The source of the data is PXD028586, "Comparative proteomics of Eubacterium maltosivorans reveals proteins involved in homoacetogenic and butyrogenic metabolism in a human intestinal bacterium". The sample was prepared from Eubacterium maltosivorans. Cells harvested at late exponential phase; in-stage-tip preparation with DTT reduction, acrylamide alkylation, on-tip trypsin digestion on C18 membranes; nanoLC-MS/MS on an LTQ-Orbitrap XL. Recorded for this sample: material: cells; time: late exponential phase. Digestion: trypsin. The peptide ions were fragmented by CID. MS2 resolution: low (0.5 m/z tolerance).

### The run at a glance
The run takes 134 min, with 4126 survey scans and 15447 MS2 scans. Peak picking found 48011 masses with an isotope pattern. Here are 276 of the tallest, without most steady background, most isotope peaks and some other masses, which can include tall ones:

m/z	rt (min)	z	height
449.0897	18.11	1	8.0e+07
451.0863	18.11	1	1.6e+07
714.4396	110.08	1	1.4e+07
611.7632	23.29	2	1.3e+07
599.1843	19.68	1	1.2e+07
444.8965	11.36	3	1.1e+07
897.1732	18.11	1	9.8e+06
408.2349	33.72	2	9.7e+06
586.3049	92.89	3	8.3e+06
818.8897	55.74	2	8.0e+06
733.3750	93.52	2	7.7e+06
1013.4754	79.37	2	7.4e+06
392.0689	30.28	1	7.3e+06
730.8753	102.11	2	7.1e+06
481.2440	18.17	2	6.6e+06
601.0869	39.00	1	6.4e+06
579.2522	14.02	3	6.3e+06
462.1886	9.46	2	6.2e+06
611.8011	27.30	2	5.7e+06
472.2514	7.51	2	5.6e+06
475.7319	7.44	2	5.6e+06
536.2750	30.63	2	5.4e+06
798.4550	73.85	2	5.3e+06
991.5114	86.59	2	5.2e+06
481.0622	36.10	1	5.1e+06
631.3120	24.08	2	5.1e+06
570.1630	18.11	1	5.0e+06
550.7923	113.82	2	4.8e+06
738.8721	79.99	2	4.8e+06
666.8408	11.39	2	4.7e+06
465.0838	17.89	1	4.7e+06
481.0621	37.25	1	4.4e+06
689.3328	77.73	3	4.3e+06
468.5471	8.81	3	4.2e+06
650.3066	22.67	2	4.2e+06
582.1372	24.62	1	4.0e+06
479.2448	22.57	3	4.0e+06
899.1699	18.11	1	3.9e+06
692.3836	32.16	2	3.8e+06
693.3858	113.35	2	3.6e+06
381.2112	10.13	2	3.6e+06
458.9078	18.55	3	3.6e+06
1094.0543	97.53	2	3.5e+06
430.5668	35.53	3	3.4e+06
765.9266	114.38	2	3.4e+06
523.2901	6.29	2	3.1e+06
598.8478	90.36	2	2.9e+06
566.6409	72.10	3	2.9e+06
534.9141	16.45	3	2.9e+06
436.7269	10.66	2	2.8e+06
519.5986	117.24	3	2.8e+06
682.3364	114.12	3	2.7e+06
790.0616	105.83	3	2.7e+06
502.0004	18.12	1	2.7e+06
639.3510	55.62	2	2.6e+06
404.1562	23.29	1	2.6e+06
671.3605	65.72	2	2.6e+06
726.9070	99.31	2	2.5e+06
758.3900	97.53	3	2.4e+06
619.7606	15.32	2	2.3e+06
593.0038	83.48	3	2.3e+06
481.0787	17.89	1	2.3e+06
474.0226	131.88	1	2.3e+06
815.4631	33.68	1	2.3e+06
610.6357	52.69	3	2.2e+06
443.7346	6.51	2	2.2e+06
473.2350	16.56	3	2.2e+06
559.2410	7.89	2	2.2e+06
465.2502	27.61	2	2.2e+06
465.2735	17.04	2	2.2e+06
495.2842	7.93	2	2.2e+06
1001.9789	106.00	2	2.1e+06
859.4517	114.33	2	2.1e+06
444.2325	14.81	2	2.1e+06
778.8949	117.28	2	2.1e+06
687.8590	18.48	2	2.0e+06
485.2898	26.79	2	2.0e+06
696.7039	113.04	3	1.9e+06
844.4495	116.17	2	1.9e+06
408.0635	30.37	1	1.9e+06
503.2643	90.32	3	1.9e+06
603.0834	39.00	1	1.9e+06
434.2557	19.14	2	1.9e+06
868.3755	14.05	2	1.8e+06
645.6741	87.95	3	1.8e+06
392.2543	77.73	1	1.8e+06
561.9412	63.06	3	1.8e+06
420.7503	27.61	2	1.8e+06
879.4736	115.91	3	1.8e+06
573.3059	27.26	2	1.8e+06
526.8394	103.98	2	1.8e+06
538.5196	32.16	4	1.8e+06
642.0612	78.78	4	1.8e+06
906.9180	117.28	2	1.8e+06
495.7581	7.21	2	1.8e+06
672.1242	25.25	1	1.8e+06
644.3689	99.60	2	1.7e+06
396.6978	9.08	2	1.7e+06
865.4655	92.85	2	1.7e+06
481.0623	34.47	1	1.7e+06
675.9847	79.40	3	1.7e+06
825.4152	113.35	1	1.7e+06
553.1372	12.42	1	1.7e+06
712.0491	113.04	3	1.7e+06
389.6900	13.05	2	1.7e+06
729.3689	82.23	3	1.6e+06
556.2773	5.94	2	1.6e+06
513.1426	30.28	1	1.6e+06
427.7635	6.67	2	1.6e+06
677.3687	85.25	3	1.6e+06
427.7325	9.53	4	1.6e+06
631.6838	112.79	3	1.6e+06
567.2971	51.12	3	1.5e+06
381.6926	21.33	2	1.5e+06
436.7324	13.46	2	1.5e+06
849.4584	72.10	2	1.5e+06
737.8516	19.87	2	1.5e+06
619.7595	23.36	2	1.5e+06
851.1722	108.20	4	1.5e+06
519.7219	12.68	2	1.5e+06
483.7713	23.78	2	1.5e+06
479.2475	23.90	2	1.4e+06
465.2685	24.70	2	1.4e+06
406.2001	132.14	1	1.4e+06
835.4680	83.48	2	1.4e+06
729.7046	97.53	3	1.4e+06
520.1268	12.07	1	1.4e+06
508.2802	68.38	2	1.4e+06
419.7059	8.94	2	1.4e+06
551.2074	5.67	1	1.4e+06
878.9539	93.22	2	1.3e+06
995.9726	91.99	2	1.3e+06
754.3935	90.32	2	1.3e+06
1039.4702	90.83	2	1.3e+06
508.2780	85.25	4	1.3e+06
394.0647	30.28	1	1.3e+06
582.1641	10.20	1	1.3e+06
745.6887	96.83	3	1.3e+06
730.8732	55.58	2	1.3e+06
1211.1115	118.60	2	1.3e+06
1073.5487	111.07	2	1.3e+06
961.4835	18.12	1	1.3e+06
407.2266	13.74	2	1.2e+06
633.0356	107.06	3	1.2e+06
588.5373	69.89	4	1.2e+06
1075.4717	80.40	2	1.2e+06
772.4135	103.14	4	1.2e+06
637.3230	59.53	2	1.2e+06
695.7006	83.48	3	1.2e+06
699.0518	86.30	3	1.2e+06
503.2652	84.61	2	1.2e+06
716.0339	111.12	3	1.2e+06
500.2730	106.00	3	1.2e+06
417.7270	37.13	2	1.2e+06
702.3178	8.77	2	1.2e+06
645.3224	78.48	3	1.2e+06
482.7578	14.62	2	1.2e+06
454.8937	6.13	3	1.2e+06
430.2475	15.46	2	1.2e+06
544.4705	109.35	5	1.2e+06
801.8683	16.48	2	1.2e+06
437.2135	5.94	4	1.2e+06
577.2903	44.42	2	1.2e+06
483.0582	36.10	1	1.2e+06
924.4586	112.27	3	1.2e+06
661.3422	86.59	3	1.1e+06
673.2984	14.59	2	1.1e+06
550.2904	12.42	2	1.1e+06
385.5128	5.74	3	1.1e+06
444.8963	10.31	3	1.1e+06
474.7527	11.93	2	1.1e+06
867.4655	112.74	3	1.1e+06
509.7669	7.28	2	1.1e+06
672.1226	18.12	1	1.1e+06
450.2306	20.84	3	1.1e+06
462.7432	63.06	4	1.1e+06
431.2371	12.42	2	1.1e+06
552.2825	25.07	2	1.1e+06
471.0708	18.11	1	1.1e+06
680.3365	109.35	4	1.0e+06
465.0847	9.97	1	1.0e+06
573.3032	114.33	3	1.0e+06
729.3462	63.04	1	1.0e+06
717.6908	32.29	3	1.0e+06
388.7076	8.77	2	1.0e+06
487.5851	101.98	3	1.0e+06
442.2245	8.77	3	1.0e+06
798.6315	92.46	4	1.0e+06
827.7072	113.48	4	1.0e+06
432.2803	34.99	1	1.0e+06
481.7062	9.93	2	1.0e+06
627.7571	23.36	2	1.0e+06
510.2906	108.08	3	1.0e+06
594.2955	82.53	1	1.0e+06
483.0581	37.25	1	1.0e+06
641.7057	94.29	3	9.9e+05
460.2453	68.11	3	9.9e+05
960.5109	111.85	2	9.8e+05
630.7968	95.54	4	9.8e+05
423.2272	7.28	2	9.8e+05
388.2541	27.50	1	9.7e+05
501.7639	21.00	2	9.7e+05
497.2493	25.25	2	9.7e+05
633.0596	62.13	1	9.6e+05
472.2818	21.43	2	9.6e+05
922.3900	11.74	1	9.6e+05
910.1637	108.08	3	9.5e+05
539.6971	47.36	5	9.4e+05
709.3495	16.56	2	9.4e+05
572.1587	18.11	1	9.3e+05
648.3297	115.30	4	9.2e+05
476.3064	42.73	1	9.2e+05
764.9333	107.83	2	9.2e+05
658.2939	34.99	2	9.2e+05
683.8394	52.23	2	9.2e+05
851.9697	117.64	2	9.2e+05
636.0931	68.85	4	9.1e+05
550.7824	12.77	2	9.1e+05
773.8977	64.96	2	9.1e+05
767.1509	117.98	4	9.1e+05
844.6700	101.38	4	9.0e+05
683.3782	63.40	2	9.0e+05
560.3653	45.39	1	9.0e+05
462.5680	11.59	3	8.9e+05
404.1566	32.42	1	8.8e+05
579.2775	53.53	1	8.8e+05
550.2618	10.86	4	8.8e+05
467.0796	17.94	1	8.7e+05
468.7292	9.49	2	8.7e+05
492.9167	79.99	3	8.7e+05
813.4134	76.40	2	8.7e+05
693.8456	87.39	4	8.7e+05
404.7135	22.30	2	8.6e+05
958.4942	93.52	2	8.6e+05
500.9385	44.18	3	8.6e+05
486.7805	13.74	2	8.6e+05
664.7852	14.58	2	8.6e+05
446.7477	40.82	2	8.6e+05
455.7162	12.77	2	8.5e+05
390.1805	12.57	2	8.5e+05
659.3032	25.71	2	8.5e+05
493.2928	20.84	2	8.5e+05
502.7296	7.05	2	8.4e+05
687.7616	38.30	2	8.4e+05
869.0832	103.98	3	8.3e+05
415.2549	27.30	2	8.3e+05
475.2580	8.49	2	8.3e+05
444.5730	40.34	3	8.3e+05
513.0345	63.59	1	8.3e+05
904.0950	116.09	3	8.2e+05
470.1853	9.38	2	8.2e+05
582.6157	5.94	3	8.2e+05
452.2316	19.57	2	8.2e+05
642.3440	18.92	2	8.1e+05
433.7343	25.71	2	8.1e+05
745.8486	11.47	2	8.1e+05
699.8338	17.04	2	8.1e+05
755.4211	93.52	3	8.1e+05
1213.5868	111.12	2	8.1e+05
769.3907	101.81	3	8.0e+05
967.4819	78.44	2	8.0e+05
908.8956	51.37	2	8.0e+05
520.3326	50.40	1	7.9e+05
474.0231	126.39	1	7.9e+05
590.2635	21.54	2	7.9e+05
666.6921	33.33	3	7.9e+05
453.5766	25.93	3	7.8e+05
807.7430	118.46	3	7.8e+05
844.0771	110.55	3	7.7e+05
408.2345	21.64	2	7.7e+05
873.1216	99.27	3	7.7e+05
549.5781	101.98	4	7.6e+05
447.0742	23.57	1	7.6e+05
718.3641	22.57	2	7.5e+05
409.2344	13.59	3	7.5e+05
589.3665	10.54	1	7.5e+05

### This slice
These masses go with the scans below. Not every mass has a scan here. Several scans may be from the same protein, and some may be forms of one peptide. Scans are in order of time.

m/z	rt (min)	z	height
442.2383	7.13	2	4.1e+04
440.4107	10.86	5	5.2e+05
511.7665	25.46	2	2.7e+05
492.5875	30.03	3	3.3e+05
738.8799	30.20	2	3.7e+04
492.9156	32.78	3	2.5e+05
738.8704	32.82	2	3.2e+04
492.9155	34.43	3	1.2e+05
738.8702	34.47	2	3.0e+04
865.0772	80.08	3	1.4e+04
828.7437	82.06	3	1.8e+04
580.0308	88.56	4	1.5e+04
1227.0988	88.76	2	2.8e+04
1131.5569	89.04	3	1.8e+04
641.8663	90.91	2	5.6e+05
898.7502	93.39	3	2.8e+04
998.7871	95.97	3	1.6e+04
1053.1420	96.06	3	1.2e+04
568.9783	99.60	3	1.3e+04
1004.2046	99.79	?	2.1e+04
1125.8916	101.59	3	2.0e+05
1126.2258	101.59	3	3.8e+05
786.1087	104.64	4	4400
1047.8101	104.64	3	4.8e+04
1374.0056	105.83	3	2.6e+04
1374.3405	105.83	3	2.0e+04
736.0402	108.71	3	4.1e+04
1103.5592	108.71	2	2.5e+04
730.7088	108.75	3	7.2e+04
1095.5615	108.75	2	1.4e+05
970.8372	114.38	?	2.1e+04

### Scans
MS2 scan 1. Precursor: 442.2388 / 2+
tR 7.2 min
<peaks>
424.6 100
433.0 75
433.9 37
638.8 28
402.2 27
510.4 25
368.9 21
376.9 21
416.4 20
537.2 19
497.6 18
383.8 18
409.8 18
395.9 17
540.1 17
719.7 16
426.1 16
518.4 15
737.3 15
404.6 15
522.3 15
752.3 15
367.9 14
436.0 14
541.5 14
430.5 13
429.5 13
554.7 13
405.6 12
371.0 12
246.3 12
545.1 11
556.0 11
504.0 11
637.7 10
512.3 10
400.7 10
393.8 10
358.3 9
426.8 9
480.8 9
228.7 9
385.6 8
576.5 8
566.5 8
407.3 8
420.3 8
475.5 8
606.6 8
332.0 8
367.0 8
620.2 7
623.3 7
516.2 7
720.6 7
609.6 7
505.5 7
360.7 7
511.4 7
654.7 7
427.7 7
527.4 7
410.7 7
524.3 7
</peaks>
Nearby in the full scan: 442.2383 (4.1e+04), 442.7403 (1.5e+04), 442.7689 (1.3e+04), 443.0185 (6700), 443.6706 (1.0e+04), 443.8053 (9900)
Ion assignments: 510.4 [y(4)] | 376.9 [y(6)²⁺] | 537.2 [b(4)] | 737.3 [b(6)] | 246.3 [y(2) or b(2)] | 433.0 [precursor-H2O²⁺] | 511.4 [y(4) 13C]
Possible peptides:
1. MNKYTVK: 0.60

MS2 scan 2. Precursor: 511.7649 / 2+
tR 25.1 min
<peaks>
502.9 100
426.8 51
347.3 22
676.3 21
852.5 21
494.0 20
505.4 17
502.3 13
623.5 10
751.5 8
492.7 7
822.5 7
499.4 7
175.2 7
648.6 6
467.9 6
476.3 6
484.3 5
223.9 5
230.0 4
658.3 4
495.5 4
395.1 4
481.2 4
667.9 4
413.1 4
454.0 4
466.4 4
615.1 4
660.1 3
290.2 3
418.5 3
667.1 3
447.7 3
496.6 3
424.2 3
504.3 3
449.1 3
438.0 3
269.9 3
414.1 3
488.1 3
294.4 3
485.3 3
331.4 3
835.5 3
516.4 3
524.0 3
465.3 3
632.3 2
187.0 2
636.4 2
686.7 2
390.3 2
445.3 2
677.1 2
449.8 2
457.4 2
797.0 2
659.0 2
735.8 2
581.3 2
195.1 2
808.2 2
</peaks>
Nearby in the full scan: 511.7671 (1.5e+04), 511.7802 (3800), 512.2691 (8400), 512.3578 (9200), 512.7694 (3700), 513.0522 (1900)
Ion assignments: 175.2 [y(1)] | 290.2 [y(2)] | 347.3 [y(3)] | 623.5 [y(5)] | 751.5 [y(6)] | 852.5 [y(7)] | 426.8 [y(7)²⁺] | 676.3 [b(6)] | 835.5 [y(7)-NH3] | 495.5 [b(5)-H2O] | 502.9 [precursor-H2O²⁺] | 677.1 [b(6) 13C]
Possible peptides:
1. AVTQLYGDR: 0.99

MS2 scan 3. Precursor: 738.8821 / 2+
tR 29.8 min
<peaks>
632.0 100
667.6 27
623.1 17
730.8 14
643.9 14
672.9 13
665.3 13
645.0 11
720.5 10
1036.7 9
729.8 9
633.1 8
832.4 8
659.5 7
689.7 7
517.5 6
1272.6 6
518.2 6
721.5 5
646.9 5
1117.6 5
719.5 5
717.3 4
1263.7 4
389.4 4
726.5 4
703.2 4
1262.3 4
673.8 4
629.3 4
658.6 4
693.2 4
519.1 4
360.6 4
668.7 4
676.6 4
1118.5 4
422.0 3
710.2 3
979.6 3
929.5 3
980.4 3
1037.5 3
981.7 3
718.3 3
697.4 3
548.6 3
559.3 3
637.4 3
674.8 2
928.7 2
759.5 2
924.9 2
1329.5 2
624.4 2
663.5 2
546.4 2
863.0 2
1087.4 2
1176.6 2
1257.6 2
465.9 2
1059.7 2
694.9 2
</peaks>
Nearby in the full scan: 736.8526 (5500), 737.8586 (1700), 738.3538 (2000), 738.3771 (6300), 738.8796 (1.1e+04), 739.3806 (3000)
Ion assignments: 717.3 [y(7)] | 832.4 [y(8)] | 979.6 [y(9)] | 1036.7 [y(10)] | 632.0 [y(12)²⁺] | 667.6 [y(13)²⁺] | 759.5 [b(8)] | 1087.4 [b(11)] | 1272.6 [b(13)] | 1329.5 [b(14)] | 665.3 [b(14)²⁺] | 623.1 [y(12)-H2O²⁺] | 1037.5 [y(10) 13C]
Possible peptides:
1. AAAPEGFDSIKANGK as its M+1 isotope: 0.99

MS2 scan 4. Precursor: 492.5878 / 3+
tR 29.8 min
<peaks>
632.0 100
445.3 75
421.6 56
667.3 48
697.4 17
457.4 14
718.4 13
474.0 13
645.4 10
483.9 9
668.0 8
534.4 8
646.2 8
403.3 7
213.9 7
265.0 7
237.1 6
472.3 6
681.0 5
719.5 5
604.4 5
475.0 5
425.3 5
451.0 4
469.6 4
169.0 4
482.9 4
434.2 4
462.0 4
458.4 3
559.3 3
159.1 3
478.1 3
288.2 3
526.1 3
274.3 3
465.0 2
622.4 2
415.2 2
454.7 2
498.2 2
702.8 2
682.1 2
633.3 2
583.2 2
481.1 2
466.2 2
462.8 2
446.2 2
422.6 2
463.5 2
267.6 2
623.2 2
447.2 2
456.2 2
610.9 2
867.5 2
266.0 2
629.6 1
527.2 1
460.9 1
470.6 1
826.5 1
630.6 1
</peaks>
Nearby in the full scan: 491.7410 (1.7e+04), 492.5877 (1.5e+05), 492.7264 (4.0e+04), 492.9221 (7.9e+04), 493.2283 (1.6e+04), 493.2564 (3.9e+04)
Ion assignments: 632.0 [y(12)²⁺] | 421.6 [y(12)³⁺] | 667.3 [y(13)²⁺] | 445.3 [y(13)³⁺] | 702.8 [y(14)²⁺]
Possible peptides:
1. AAAPEGFDSIKANGK: 0.90

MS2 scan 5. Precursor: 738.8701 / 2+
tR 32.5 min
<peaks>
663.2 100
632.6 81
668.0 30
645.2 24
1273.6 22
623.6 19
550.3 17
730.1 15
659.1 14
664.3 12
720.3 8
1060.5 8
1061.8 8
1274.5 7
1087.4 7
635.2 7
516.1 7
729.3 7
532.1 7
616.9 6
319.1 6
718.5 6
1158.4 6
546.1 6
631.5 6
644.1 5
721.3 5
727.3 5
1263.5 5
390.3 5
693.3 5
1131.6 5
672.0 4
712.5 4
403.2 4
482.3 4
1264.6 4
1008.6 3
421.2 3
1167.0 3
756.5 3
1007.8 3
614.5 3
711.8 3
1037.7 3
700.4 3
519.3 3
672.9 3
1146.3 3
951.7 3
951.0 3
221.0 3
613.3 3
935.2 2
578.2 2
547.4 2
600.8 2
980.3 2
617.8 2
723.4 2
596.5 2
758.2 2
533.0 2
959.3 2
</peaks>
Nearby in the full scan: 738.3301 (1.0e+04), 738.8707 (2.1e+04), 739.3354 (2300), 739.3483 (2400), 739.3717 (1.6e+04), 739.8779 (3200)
Ion assignments: 319.1 [y(3)] | 390.3 [y(4)] | 519.3 [y(10)²⁺] | 1263.5 [y(12)] | 632.6 [y(12)²⁺] | 668.0 [y(13)²⁺] | 644.1 [b(7)] | 959.3 [b(10)] | 1087.4 [b(11)] | 1158.4 [b(12)] | 1273.6 [b(13)] | 613.3 [y(6)-H2O] | 700.4 [y(7)-H2O] | 623.6 [y(12)-H2O²⁺] | 659.1 [y(13)-H2O²⁺] | 730.1 [precursor-H2O²⁺] | 1264.6 [y(12) 13C] | 1274.5 [b(13) 13C]
Possible peptides:
1. AAAPEGFDSIKAN(+0.98)GK: 0.98

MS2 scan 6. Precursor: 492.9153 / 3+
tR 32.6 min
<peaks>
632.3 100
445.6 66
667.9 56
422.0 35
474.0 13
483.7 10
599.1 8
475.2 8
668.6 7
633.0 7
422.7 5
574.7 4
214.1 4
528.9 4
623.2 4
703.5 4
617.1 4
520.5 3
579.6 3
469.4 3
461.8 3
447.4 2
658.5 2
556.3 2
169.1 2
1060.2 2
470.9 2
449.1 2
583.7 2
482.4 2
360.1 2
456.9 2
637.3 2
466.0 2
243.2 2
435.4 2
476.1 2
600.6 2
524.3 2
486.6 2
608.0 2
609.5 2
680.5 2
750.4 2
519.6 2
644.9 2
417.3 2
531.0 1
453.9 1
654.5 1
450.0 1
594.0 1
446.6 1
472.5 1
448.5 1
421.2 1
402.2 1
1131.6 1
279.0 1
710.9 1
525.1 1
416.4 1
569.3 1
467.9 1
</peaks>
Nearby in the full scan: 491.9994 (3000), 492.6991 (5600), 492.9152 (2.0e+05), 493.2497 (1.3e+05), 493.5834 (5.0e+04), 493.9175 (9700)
Compared with scan 4, the neutral mass is about 0.98 Da heavier. Shared peaks include that scan's y(12)²⁺, y(12)³⁺ and y(13)³⁺.
Ion assignments: 583.7 [y(11)²⁺] | 632.3 [y(12)²⁺] | 422.0 [y(12)³⁺] | 667.9 [y(13)²⁺] | 445.6 [y(13)³⁺] | 703.5 [y(14)²⁺] | 214.1 [b(3)]
Possible peptides:
1. AAAPEGFDSIKAN(+0.98)GK: 0.95

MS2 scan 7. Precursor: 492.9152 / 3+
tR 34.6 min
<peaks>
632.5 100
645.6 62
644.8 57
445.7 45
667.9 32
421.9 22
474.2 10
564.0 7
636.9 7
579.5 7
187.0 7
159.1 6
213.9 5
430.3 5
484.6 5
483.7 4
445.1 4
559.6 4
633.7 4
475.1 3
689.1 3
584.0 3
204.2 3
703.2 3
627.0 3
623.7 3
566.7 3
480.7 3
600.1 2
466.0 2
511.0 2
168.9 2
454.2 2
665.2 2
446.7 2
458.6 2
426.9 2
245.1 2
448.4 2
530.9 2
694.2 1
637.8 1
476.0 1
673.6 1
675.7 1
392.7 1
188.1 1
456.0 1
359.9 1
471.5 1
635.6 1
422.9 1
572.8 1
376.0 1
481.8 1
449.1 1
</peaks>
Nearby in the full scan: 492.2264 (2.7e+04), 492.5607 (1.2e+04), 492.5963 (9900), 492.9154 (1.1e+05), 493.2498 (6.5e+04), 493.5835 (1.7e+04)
The same precursor as scan 6, but 2 min later. Recurring here: scan 6's y(11)²⁺, y(12)²⁺, y(12)³⁺, y(13)²⁺ and y(13)³⁺.
Ion assignments: 204.2 [y(2)] | 584.0 [y(11)²⁺] | 632.5 [y(12)²⁺] | 421.9 [y(12)³⁺] | 667.9 [y(13)²⁺] | 445.7 [y(13)³⁺]
Possible peptides:
1. AAAPEGFDSIKAN(+0.98)GK: 0.85

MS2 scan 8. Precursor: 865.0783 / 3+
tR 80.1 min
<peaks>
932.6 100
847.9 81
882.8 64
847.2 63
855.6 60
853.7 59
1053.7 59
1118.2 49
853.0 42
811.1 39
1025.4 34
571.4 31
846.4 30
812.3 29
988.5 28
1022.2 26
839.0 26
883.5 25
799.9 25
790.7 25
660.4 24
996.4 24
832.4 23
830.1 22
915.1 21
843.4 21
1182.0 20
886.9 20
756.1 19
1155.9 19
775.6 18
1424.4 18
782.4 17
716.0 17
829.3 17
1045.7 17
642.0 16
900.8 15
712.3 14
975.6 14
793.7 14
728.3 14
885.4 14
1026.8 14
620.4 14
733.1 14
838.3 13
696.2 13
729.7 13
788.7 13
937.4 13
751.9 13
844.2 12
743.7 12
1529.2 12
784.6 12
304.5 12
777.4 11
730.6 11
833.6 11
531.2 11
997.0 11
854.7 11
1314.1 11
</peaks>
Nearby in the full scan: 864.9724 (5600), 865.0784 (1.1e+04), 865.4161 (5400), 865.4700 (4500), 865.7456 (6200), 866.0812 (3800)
Ion assignments: 790.7 [y(13)²⁺] | 847.9 [y(14)²⁺] | 882.8 [y(15)²⁺] | 932.6 [y(16)²⁺] | 1053.7 [y(18)²⁺] | 1118.2 [y(19)²⁺] | 1182.0 [y(20)²⁺] | 788.7 [y(20)³⁺] | 829.3 [b(7)] | 782.4 [b(13)²⁺] | 1022.2 [b(18)-H2O²⁺] | 712.3 [b(6)-H2O or y(6)-NH3] | 996.4 [b(9)-H2O or y(17)²⁺]
Possible peptides:
1. ETQENQVANWEYATTVPVKDDR: 0.90

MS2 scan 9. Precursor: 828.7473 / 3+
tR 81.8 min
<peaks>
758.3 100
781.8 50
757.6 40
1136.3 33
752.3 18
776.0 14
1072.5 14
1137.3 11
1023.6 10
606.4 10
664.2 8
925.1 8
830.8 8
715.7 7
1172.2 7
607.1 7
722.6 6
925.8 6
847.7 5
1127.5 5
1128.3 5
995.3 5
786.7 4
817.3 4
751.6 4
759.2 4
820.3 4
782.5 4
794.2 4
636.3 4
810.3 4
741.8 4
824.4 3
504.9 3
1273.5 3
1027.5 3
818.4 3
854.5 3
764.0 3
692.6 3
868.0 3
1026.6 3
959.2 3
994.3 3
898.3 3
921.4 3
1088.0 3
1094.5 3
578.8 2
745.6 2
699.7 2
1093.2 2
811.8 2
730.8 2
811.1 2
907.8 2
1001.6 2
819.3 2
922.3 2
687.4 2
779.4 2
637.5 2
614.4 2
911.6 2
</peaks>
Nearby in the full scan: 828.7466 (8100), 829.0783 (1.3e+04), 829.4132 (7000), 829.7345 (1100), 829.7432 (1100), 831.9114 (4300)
Against scan 6, the neutral mass is about 1007.50 Da heavier. Moved by the same mass, divided by the ion's charge: that scan's y(12)²⁺ to 1136.3 (y(20)²⁺ here), y(12)³⁺ to 757.6 (y(20)³⁺ here), y(13)³⁺ to 781.8 (y(21)³⁺ here).
Ion assignments: 1026.6 [y(8)] | 606.4 [y(10)²⁺] | 664.2 [y(11)²⁺] | 1136.3 [y(20)²⁺] | 757.6 [y(20)³⁺] | 781.8 [y(21)³⁺] | 1273.5 [b(13)] | 925.1 [b(18)²⁺]
Possible peptides:
1. AAAPEGFDSIKAN(+0.98)GKQFDGLQYR: 0.95

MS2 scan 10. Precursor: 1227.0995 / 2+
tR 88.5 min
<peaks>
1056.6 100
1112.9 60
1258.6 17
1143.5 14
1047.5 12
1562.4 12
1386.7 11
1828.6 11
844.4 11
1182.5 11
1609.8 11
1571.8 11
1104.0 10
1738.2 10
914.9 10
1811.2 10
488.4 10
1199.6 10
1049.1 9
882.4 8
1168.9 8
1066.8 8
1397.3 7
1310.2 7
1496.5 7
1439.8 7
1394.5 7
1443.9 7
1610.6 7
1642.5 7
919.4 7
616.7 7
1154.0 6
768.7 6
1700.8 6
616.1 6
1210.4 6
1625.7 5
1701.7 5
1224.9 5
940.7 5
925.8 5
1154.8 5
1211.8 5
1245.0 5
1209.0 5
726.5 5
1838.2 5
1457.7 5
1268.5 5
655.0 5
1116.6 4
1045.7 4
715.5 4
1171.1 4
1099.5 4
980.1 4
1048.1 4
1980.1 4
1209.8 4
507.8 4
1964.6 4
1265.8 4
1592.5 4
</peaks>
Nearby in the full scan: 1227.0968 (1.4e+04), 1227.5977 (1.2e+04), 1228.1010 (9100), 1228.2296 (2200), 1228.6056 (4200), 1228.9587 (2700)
Ion assignments: 715.5 [y(6)] | 844.4 [y(7)] | 1143.5 [y(10)] | 1258.6 [y(11)] | 1386.7 [y(12)] | 1457.7 [y(13)] | 1571.8 [y(14)] | 914.9 [y(16)²⁺] | 1056.6 [y(19)²⁺] | 1112.9 [y(20)²⁺] | 882.4 [b(8)] | 1609.8 [b(15)] | 1154.0 [b(21)²⁺] | 1625.7 [y(15)-NH3] | 1047.5 [y(19)-H2O²⁺] | 1104.0 [y(20)-H2O²⁺]
Possible peptides:
1. VEIPADWANAQDEAVEVKDEPK: 0.99

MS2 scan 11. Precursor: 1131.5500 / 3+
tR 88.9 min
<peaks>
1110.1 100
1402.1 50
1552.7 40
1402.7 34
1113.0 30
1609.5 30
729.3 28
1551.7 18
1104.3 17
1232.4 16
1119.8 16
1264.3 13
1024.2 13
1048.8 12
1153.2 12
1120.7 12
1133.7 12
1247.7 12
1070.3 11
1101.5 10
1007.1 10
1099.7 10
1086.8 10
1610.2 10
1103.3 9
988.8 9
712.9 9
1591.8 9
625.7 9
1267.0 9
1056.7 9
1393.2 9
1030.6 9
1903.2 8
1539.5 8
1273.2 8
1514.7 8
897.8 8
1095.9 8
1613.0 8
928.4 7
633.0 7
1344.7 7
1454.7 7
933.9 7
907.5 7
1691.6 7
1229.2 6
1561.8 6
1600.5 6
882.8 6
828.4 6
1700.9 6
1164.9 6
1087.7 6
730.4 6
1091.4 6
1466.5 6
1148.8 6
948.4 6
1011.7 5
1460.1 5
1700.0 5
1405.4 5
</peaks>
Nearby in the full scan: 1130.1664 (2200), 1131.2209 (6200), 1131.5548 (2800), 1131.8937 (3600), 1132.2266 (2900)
Ion assignments: 729.3 [y(6)] | 828.4 [y(7)] | 1030.6 [y(9)] | 1101.5 [y(10)] | 1264.3 [y(11)] | 633.0 [y(11)²⁺] | 882.8 [y(15)²⁺] | 1402.1 [y(24)²⁺] | 1466.5 [y(25)²⁺] | 1539.5 [y(26)²⁺] | 928.4 [b(8)] | 1551.7 [b(27)²⁺] | 1609.5 [b(28)²⁺] | 1247.7 [y(11)-NH3] | 1561.8 [y(13)-H2O] | 1344.7 [y(23)-H2O²⁺] | 1393.2 [y(24)-H2O²⁺] | 1232.4 [y(21)²⁺ or b(21)²⁺] | 730.4 [y(6) 13C]
Possible peptides:
1. ALEM(+15.99)KPLETQENQVANWEYATTVPVKDDR as its M+1 isotope: 0.70
2. ALEM(+15.99)KPLETQEN(+0.98)QVANWEYATTVPVKDDR: 0.10

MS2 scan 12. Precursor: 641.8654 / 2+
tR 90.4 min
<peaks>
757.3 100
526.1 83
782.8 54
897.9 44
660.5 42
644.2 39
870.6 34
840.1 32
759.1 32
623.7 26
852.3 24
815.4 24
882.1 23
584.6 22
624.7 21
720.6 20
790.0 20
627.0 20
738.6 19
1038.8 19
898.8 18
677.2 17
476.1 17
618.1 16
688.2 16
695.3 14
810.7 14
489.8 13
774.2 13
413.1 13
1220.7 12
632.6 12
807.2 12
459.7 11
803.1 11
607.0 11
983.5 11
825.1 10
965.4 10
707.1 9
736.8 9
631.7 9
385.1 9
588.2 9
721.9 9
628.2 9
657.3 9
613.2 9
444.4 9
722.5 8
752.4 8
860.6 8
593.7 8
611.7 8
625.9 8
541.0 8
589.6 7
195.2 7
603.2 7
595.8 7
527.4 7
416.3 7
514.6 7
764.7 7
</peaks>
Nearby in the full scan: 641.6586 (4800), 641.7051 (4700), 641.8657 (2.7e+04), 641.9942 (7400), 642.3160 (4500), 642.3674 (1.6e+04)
Ion assignments: 660.5 [y(6)] | 757.3 [y(7)] | 870.6 [y(8)] | 983.5 [y(9)] | 413.1 [b(4)] | 526.1 [b(5)] | 541.0 [y(10)-H2O²⁺]
Possible peptides:
1. LADIIPIDDAVK: 0.90

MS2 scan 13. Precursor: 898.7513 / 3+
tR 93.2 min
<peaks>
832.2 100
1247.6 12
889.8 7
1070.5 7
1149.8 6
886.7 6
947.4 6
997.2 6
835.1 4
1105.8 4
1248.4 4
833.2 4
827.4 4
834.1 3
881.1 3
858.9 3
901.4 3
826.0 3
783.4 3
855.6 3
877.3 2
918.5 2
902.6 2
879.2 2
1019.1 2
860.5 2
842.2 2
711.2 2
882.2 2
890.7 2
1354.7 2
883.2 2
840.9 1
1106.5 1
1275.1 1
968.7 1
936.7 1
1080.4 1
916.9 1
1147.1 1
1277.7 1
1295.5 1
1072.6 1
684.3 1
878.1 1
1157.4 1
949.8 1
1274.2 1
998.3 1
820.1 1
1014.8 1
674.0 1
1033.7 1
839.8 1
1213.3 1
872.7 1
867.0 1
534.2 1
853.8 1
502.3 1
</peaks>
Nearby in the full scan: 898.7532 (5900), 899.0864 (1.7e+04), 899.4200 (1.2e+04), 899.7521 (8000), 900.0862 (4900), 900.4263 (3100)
Ion assignments: 889.8 [y(16)²⁺] | 947.4 [y(17)²⁺] | 997.2 [y(18)²⁺] | 1070.5 [y(19)²⁺] | 1105.8 [y(20)²⁺] | 1149.8 [y(21)²⁺] | 1247.6 [y(23)²⁺] | 832.2 [y(23)³⁺] | 783.4 [b(8)-H2O]
Possible peptides:
1. SIPVSAFVDNEDGTYMAGSSAYEKR: 0.90

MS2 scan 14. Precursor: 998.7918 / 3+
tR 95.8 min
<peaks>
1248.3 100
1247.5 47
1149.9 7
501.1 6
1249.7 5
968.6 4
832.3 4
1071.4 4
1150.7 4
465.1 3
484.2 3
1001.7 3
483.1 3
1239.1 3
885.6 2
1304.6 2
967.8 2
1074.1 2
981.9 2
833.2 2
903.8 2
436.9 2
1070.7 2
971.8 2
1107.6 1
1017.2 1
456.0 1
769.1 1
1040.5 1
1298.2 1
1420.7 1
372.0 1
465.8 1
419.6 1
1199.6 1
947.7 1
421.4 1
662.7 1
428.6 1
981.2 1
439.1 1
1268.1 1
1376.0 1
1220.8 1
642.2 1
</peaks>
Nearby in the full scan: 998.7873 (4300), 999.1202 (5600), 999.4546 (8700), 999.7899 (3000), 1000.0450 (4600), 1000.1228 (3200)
Against scan 13, the neutral mass is about 300.12 Da heavier. Shared peaks include that scan's y(21)²⁺, y(23)²⁺ and y(23)³⁺.
Ion assignments: 968.6 [y(9)] | 1149.9 [y(21)²⁺] | 1247.5 [y(23)²⁺] | 832.3 [y(23)³⁺] | 501.1 [b(5)] | 483.1 [b(5)-H2O] | 484.2 [b(5)-NH3]
Possible peptides:
1. EGNSIPVSAFVDNEDGTYMAGSSAYEKR: 0.90

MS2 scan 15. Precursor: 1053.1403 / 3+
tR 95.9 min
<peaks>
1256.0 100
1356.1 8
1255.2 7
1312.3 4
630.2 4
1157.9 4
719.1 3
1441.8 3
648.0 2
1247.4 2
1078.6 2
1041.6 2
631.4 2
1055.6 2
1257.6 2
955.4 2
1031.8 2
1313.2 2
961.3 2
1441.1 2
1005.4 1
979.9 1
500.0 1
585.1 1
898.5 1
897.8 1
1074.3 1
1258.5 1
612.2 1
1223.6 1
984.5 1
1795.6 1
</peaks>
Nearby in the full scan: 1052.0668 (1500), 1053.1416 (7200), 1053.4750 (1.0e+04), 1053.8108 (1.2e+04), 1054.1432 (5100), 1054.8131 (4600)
Ion assignments: 719.1 [y(13)²⁺] | 1078.6 [y(19)²⁺] | 1157.9 [y(21)²⁺] | 1256.0 [y(23)²⁺] | 1312.3 [y(24)²⁺] | 1356.1 [y(25)²⁺] | 1247.4 [y(23)-NH3²⁺] | 630.2 [b(6)-H2O]
Possible peptides:
1. FEGNSIPVSAFVDNEDGTYM(+15.99)AGSSAYEKR: 0.90

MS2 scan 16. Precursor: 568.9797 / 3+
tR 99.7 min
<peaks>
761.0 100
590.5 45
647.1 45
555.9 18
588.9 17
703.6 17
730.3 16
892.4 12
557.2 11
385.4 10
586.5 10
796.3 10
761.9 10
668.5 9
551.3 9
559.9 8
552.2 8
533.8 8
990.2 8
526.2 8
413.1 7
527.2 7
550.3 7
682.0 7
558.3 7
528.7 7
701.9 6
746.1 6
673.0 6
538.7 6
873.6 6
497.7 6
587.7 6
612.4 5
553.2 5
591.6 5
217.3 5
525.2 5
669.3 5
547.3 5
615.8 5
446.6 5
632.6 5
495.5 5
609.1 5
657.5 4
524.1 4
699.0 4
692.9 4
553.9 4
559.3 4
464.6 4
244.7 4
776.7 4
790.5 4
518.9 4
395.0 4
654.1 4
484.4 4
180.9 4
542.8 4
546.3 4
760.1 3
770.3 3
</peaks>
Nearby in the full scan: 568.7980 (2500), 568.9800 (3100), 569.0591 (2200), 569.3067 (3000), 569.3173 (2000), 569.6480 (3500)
Ion assignments: 668.5 [y(5)] | 590.5 [y(10)²⁺] | 647.1 [y(11)²⁺] | 703.6 [y(12)²⁺] | 761.0 [y(13)²⁺] | 796.3 [y(14)²⁺] | 413.1 [b(4)] | 526.2 [b(5)] | 551.3 [y(4)-H2O] | 559.9 [b(11)-H2O²⁺]
Possible peptides:
1. LADIIPIDDAVKFM(+15.99)K: 0.99

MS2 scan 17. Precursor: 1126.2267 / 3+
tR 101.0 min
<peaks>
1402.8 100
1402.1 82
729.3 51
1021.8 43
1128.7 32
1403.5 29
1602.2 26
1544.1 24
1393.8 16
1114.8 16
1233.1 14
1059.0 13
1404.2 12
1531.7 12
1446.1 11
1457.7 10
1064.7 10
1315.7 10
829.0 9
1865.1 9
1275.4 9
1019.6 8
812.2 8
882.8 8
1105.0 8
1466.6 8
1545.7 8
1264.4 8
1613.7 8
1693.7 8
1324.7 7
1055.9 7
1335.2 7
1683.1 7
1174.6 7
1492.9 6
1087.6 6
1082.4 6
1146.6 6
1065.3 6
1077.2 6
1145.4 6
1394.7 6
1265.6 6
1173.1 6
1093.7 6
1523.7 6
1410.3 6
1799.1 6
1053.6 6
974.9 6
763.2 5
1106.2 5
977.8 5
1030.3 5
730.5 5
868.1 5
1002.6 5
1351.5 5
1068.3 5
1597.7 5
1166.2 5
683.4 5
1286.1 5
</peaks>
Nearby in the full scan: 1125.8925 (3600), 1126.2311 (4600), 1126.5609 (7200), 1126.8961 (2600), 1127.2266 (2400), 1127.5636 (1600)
Ion assignments: 729.3 [y(6)] | 1393.8 [y(12)] | 1693.7 [y(14)] | 882.8 [y(15)²⁺] | 1053.6 [y(18)²⁺] | 1233.1 [y(21)²⁺] | 1402.1 [y(24)²⁺] | 1531.7 [y(26)²⁺] | 1021.8 [y(26)³⁺] | 1064.7 [y(27)³⁺] | 1544.1 [b(27)²⁺] | 730.5 [y(6) 13C] | 1394.7 [y(12) 13C]
Possible peptides:
1. ALEMKPLETQENQVANWEYATTVPVKDDR as its M+1 isotope: 0.75
2. ALEMKPLETQ(+0.98)ENQVANWEYATTVPVKDDR: 0.05

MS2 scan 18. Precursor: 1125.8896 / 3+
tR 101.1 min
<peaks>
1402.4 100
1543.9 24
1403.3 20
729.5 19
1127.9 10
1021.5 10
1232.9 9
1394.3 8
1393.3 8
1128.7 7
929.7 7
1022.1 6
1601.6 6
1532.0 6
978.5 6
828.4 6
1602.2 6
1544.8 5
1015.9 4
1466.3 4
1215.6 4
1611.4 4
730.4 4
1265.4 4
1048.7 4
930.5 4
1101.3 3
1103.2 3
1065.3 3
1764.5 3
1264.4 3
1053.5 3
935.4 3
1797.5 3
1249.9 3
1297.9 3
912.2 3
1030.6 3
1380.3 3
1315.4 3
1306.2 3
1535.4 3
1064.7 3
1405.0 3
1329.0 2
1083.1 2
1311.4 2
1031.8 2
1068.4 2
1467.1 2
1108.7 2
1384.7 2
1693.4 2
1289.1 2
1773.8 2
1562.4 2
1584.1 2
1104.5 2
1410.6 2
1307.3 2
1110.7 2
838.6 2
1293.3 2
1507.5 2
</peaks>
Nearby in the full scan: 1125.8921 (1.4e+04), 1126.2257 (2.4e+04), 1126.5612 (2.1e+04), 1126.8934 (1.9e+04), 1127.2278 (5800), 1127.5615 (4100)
Ion assignments: 729.5 [y(6)] | 828.4 [y(7)] | 1030.6 [y(9)] | 1053.5 [y(18)²⁺] | 1232.9 [y(21)²⁺] | 1402.4 [y(24)²⁺] | 1466.3 [y(25)²⁺] | 1021.5 [y(26)³⁺] | 1384.7 [b(12)] | 1543.9 [b(27)²⁺] | 730.4 [y(6) 13C]
Possible peptides:
1. ALEMKPLETQENQVANWEYATTVPVKDDR: 0.99

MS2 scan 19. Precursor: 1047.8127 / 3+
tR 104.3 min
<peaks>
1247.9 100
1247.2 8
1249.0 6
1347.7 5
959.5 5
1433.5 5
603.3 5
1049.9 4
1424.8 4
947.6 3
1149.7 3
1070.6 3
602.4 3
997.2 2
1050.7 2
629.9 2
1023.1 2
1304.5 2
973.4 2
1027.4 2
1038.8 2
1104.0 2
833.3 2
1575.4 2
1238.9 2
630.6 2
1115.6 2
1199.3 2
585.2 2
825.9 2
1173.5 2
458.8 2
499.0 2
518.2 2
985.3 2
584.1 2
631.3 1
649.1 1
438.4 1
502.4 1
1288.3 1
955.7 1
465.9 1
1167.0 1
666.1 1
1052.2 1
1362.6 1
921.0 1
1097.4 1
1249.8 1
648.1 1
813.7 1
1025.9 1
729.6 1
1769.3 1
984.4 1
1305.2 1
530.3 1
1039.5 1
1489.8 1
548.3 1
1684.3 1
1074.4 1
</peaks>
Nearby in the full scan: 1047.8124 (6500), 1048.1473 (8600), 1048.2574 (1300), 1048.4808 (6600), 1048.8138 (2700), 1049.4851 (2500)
Relative to scan 15, this peptide measures about 15.98 Da lighter. Shifted by that mass, divided by the ion's charge: that scan's y(19)²⁺ to 1070.6, y(23)²⁺ to 1247.9, y(24)²⁺ to 1304.5, y(25)²⁺ to 1347.7.
Ion assignments: 947.6 [y(17)²⁺] | 997.2 [y(18)²⁺] | 1070.6 [y(19)²⁺] | 1247.9 [y(23)²⁺] | 1304.5 [y(24)²⁺] | 1347.7 [y(25)²⁺] | 1433.5 [y(27)²⁺]
Possible peptides:
1. FEGNSIPVSAFVDNEDGTYMAGSSAYEKR: 0.90

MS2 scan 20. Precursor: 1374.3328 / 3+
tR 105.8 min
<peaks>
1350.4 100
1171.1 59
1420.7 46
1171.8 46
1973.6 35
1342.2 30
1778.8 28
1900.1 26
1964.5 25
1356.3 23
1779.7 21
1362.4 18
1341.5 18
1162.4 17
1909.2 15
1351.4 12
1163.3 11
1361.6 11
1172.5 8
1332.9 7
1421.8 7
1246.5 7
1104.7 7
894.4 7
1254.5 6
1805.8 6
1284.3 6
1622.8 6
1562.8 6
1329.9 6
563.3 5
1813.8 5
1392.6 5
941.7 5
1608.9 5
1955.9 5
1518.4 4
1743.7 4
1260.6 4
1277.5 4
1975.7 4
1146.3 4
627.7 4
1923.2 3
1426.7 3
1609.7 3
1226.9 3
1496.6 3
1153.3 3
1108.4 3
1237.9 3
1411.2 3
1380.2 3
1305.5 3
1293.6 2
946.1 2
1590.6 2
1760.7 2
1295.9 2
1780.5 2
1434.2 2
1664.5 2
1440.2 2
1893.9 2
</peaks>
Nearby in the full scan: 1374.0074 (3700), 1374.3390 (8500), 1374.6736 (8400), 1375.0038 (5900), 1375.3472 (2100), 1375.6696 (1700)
Ion assignments: 1420.7 [y(13)] | 1664.5 [y(15)] | 1778.8 [y(16)] | 1893.9 [y(17)] | 1254.5 [b(10)] | 1426.7 [b(12)] | 1171.8 [b(21)²⁺] | 1350.4 [b(24)²⁺] | 1909.2 [b(35)²⁺] | 1973.6 [b(36)²⁺] | 1760.7 [y(16)-H2O] | 1496.6 [b(13)-NH3] | 1608.9 [b(14)-H2O] | 1162.4 [b(21)-H2O²⁺] | 1964.5 [b(36)-H2O²⁺] | 1421.8 [y(13) 13C] | 1609.7 [b(14)-H2O 13C] | 1779.7 [y(16) 13C]
Possible peptides:
1. EILRPVNRFEGN(+0.98)SIPVSAFVDNEDGTYMAGSSAYEKR as its M+1 isotope: 0.65
2. EILRPVN(+0.98)RFEGNSIPVSAFVDNEDGTYMAGSSAYEKR as its M+1 isotope: 0.15
3. EILRPVNRFEGNSIPVSAFVDNEDGTYMAGSSAYEKR as its M+2 isotope: 0.05

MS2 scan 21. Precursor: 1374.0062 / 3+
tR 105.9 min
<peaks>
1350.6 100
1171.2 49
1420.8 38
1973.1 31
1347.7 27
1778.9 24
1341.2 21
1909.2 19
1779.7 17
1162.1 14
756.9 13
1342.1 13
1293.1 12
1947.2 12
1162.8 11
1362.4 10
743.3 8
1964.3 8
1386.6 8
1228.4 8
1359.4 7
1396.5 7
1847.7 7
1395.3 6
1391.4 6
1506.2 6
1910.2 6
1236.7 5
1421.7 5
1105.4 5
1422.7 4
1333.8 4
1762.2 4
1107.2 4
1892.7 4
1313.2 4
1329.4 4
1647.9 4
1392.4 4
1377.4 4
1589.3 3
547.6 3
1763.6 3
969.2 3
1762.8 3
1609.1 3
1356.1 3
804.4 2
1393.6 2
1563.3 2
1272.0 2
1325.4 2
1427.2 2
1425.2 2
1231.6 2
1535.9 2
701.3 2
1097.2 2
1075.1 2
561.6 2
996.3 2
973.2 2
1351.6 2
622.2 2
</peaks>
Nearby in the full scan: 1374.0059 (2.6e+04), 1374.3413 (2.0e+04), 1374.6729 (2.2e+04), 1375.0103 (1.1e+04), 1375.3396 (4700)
Ion assignments: 1420.8 [y(13)] | 1535.9 [y(14)] | 1778.9 [y(16)] | 1347.7 [y(25)²⁺] | 756.9 [b(13)²⁺] | 1228.4 [b(22)²⁺] | 1350.6 [b(24)²⁺] | 1762.8 [b(33)²⁺] | 1973.1 [b(36)²⁺] | 1647.9 [y(15)-NH3] | 1236.7 [b(10)-H2O] | 1609.1 [b(14)-NH3] | 1162.1 [b(21)-H2O²⁺] | 1341.2 [b(24)-H2O²⁺] | 1964.3 [b(36)-H2O²⁺] | 1171.2 [b(21)²⁺ or y(32)³⁺] | 1293.1 [b(23)²⁺ or y(35)³⁺] | 1909.2 [b(17) or b(35)²⁺] | 1421.7 [y(13) 13C] | 1779.7 [y(16) 13C]
Possible peptides:
1. EILRPVNRFEGNSIPVSAFVDNEDGTYMAGSSAYEKR as its M+1 isotope: 0.60
2. EILRPVNRFEGNSIPVSAFVDN(+0.98)EDGTYMAGSSAYEKR: 0.20
3. EILRPVNRFEGN(+0.98)SIPVSAFVDNEDGTYMAGSSAYEKR: 0.05

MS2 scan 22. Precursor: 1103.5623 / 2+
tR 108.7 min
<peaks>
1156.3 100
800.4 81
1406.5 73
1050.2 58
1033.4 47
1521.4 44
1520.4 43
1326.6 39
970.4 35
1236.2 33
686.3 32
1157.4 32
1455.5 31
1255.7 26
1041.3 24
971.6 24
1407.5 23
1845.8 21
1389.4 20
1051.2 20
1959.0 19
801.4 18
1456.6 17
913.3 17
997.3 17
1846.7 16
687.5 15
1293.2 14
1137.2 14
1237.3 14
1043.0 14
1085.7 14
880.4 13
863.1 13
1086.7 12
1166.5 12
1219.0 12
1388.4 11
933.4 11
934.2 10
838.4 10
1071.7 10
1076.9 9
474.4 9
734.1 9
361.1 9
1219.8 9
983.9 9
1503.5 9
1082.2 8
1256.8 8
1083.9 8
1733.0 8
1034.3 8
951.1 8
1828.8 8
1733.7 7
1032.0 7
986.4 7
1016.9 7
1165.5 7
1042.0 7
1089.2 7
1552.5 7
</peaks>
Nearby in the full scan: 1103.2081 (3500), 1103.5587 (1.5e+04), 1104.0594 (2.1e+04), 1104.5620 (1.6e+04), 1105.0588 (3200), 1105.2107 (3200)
Ion assignments: 361.1 [y(3)] | 686.3 [y(6)] | 800.4 [y(7)] | 913.3 [y(8)] | 970.4 [y(9)] | 1041.3 [y(10)] | 1156.3 [y(11)] | 1255.7 [y(12)] | 1326.6 [y(13)] | 1455.5 [y(14)] | 997.3 [y(18)²⁺] | 880.4 [b(7)] | 951.1 [b(8)] | 1050.2 [b(9)] | 1165.5 [b(10)] | 1236.2 [b(11)] | 1293.2 [b(12)] | 1406.5 [b(13)] | 1520.4 [b(14)] | 1845.8 [b(17)] | 1959.0 [b(18)] | 734.1 [b(6)-NH3] | 863.1 [b(7)-NH3] | 933.4 [b(8)-H2O] | 1033.4 [b(9)-NH3] | 1388.4 [b(13)-H2O] | 1389.4 [b(13)-NH3] | 1503.5 [b(14)-NH3] | 1828.8 [b(17)-NH3] | 801.4 [y(7) 13C] | 971.6 [y(9) 13C] | 1034.3 [b(9)-NH3 13C] | 1051.2 [b(9) 13C] | 1157.4 [y(11) 13C] | 1237.3 [b(11) 13C] | 1256.8 [y(12) 13C] | 1407.5 [b(13) 13C] | 1456.6 [y(14) 13C] | 1521.4 [b(14) 13C] | 1846.7 [b(17) 13C]
Possible peptides:
1. IVNM(+15.99)NYEAVDAGINPDILTK: 0.99

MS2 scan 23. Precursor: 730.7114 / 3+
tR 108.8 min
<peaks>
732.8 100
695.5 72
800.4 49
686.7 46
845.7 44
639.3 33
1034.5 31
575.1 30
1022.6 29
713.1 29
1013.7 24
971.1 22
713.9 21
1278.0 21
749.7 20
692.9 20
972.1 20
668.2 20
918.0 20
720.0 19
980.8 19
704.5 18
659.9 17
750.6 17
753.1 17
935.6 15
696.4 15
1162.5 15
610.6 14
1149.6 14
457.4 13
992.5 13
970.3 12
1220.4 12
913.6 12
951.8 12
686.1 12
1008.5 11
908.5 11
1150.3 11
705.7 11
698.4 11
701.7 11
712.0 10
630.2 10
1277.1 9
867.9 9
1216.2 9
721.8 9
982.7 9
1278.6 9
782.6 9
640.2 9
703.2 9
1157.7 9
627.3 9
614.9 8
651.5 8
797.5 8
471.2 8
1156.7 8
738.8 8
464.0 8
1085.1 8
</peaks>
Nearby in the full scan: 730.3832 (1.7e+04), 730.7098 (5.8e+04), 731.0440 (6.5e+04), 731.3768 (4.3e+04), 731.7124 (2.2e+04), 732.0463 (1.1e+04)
Against scan 22, the neutral mass is about 16.00 Da lighter. Shared peaks include scan 22's y(6), y(7), y(8) and y(11). Shifted by that mass: that scan's b(8) to 935.6, b(9) to 1034.5, b(10) to 1149.6.
Ion assignments: 686.7 [y(6)] | 800.4 [y(7)] | 913.6 [y(8)] | 1156.7 [y(11)] | 935.6 [b(8)] | 1034.5 [b(9)] | 1149.6 [b(10)] | 575.1 [b(10)²⁺] | 639.3 [b(12)²⁺] | 753.1 [b(14)²⁺] | 1022.6 [b(19)²⁺] | 782.6 [y(7)-H2O] | 457.4 [y(8)²⁺ or y(4)-NH3]
Possible peptides:
1. IVNMNYEAVDAGINPDILTK: 0.90

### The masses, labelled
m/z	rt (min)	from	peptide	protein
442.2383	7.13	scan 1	MNKYTVK (uncertain)	nifJ, if the peptide is right
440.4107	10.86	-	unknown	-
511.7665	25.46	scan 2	AVTQLYGDR	nifJ
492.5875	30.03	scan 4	AAAPEGFDSIKANGK	nifJ
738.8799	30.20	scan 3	AAAPEGFDSIKANGK as its M+1 isotope	nifJ
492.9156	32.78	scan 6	AAAPEGFDSIKAN(+0.98)GK	nifJ
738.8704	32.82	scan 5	AAAPEGFDSIKAN(+0.98)GK	nifJ
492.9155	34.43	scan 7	AAAPEGFDSIKAN(+0.98)GK	nifJ
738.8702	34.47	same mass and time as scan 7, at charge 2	AAAPEGFDSIKAN(+0.98)GK	nifJ
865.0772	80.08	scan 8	ETQENQVANWEYATTVPVKDDR	nifJ
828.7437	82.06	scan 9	AAAPEGFDSIKAN(+0.98)GKQFDGLQYR	nifJ
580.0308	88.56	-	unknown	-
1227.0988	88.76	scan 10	VEIPADWANAQDEAVEVKDEPK	nifJ
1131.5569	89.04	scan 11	ALEM(+15.99)KPLETQENQVANWEYATTVPVKDDR as its M+1 isotope (uncertain)	nifJ, if the peptide is right
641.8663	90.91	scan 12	LADIIPIDDAVK	nifJ
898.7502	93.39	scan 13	SIPVSAFVDNEDGTYMAGSSAYEKR	nifJ
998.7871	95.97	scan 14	EGNSIPVSAFVDNEDGTYMAGSSAYEKR	nifJ
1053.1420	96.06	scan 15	FEGNSIPVSAFVDNEDGTYM(+15.99)AGSSAYEKR	nifJ
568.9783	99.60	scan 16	LADIIPIDDAVKFM(+15.99)K	nifJ
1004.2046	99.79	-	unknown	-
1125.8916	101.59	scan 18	ALEMKPLETQENQVANWEYATTVPVKDDR	nifJ
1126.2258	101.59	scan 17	ALEMKPLETQENQVANWEYATTVPVKDDR as its M+1 isotope (uncertain)	nifJ, if the peptide is right
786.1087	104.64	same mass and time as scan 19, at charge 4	FEGNSIPVSAFVDNEDGTYMAGSSAYEKR	nifJ
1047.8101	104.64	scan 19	FEGNSIPVSAFVDNEDGTYMAGSSAYEKR	nifJ
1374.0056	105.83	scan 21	EILRPVNRFEGNSIPVSAFVDNEDGTYMAGSSAYEKR as its M+1 isotope (uncertain)	nifJ
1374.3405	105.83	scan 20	EILRPVNRFEGN(+0.98)SIPVSAFVDNEDGTYMAGSSAYEKR as its M+1 isotope (uncertain)	nifJ
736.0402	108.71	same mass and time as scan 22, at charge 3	IVNM(+15.99)NYEAVDAGINPDILTK	nifJ
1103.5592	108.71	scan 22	IVNM(+15.99)NYEAVDAGINPDILTK	nifJ
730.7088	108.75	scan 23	IVNMNYEAVDAGINPDILTK	nifJ
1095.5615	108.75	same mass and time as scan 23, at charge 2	IVNMNYEAVDAGINPDILTK	nifJ
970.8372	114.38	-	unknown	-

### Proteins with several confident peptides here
- Scans 2, 3, 4, 5, 6, 7, 8, 9, 10, 12, 13, 14, 15, 16, 18, 19, 20, 21, 22 and 23: 13 peptides of Pyruvate:ferredoxin oxidoreductase (nifJ, A0A4P9C5U9). These scans cover residues 568-582, 596-637, 641-677, 717-739, 763-791 and 824-832 of its 1178 residues. Scans 1, 11 and 17 may belong here too.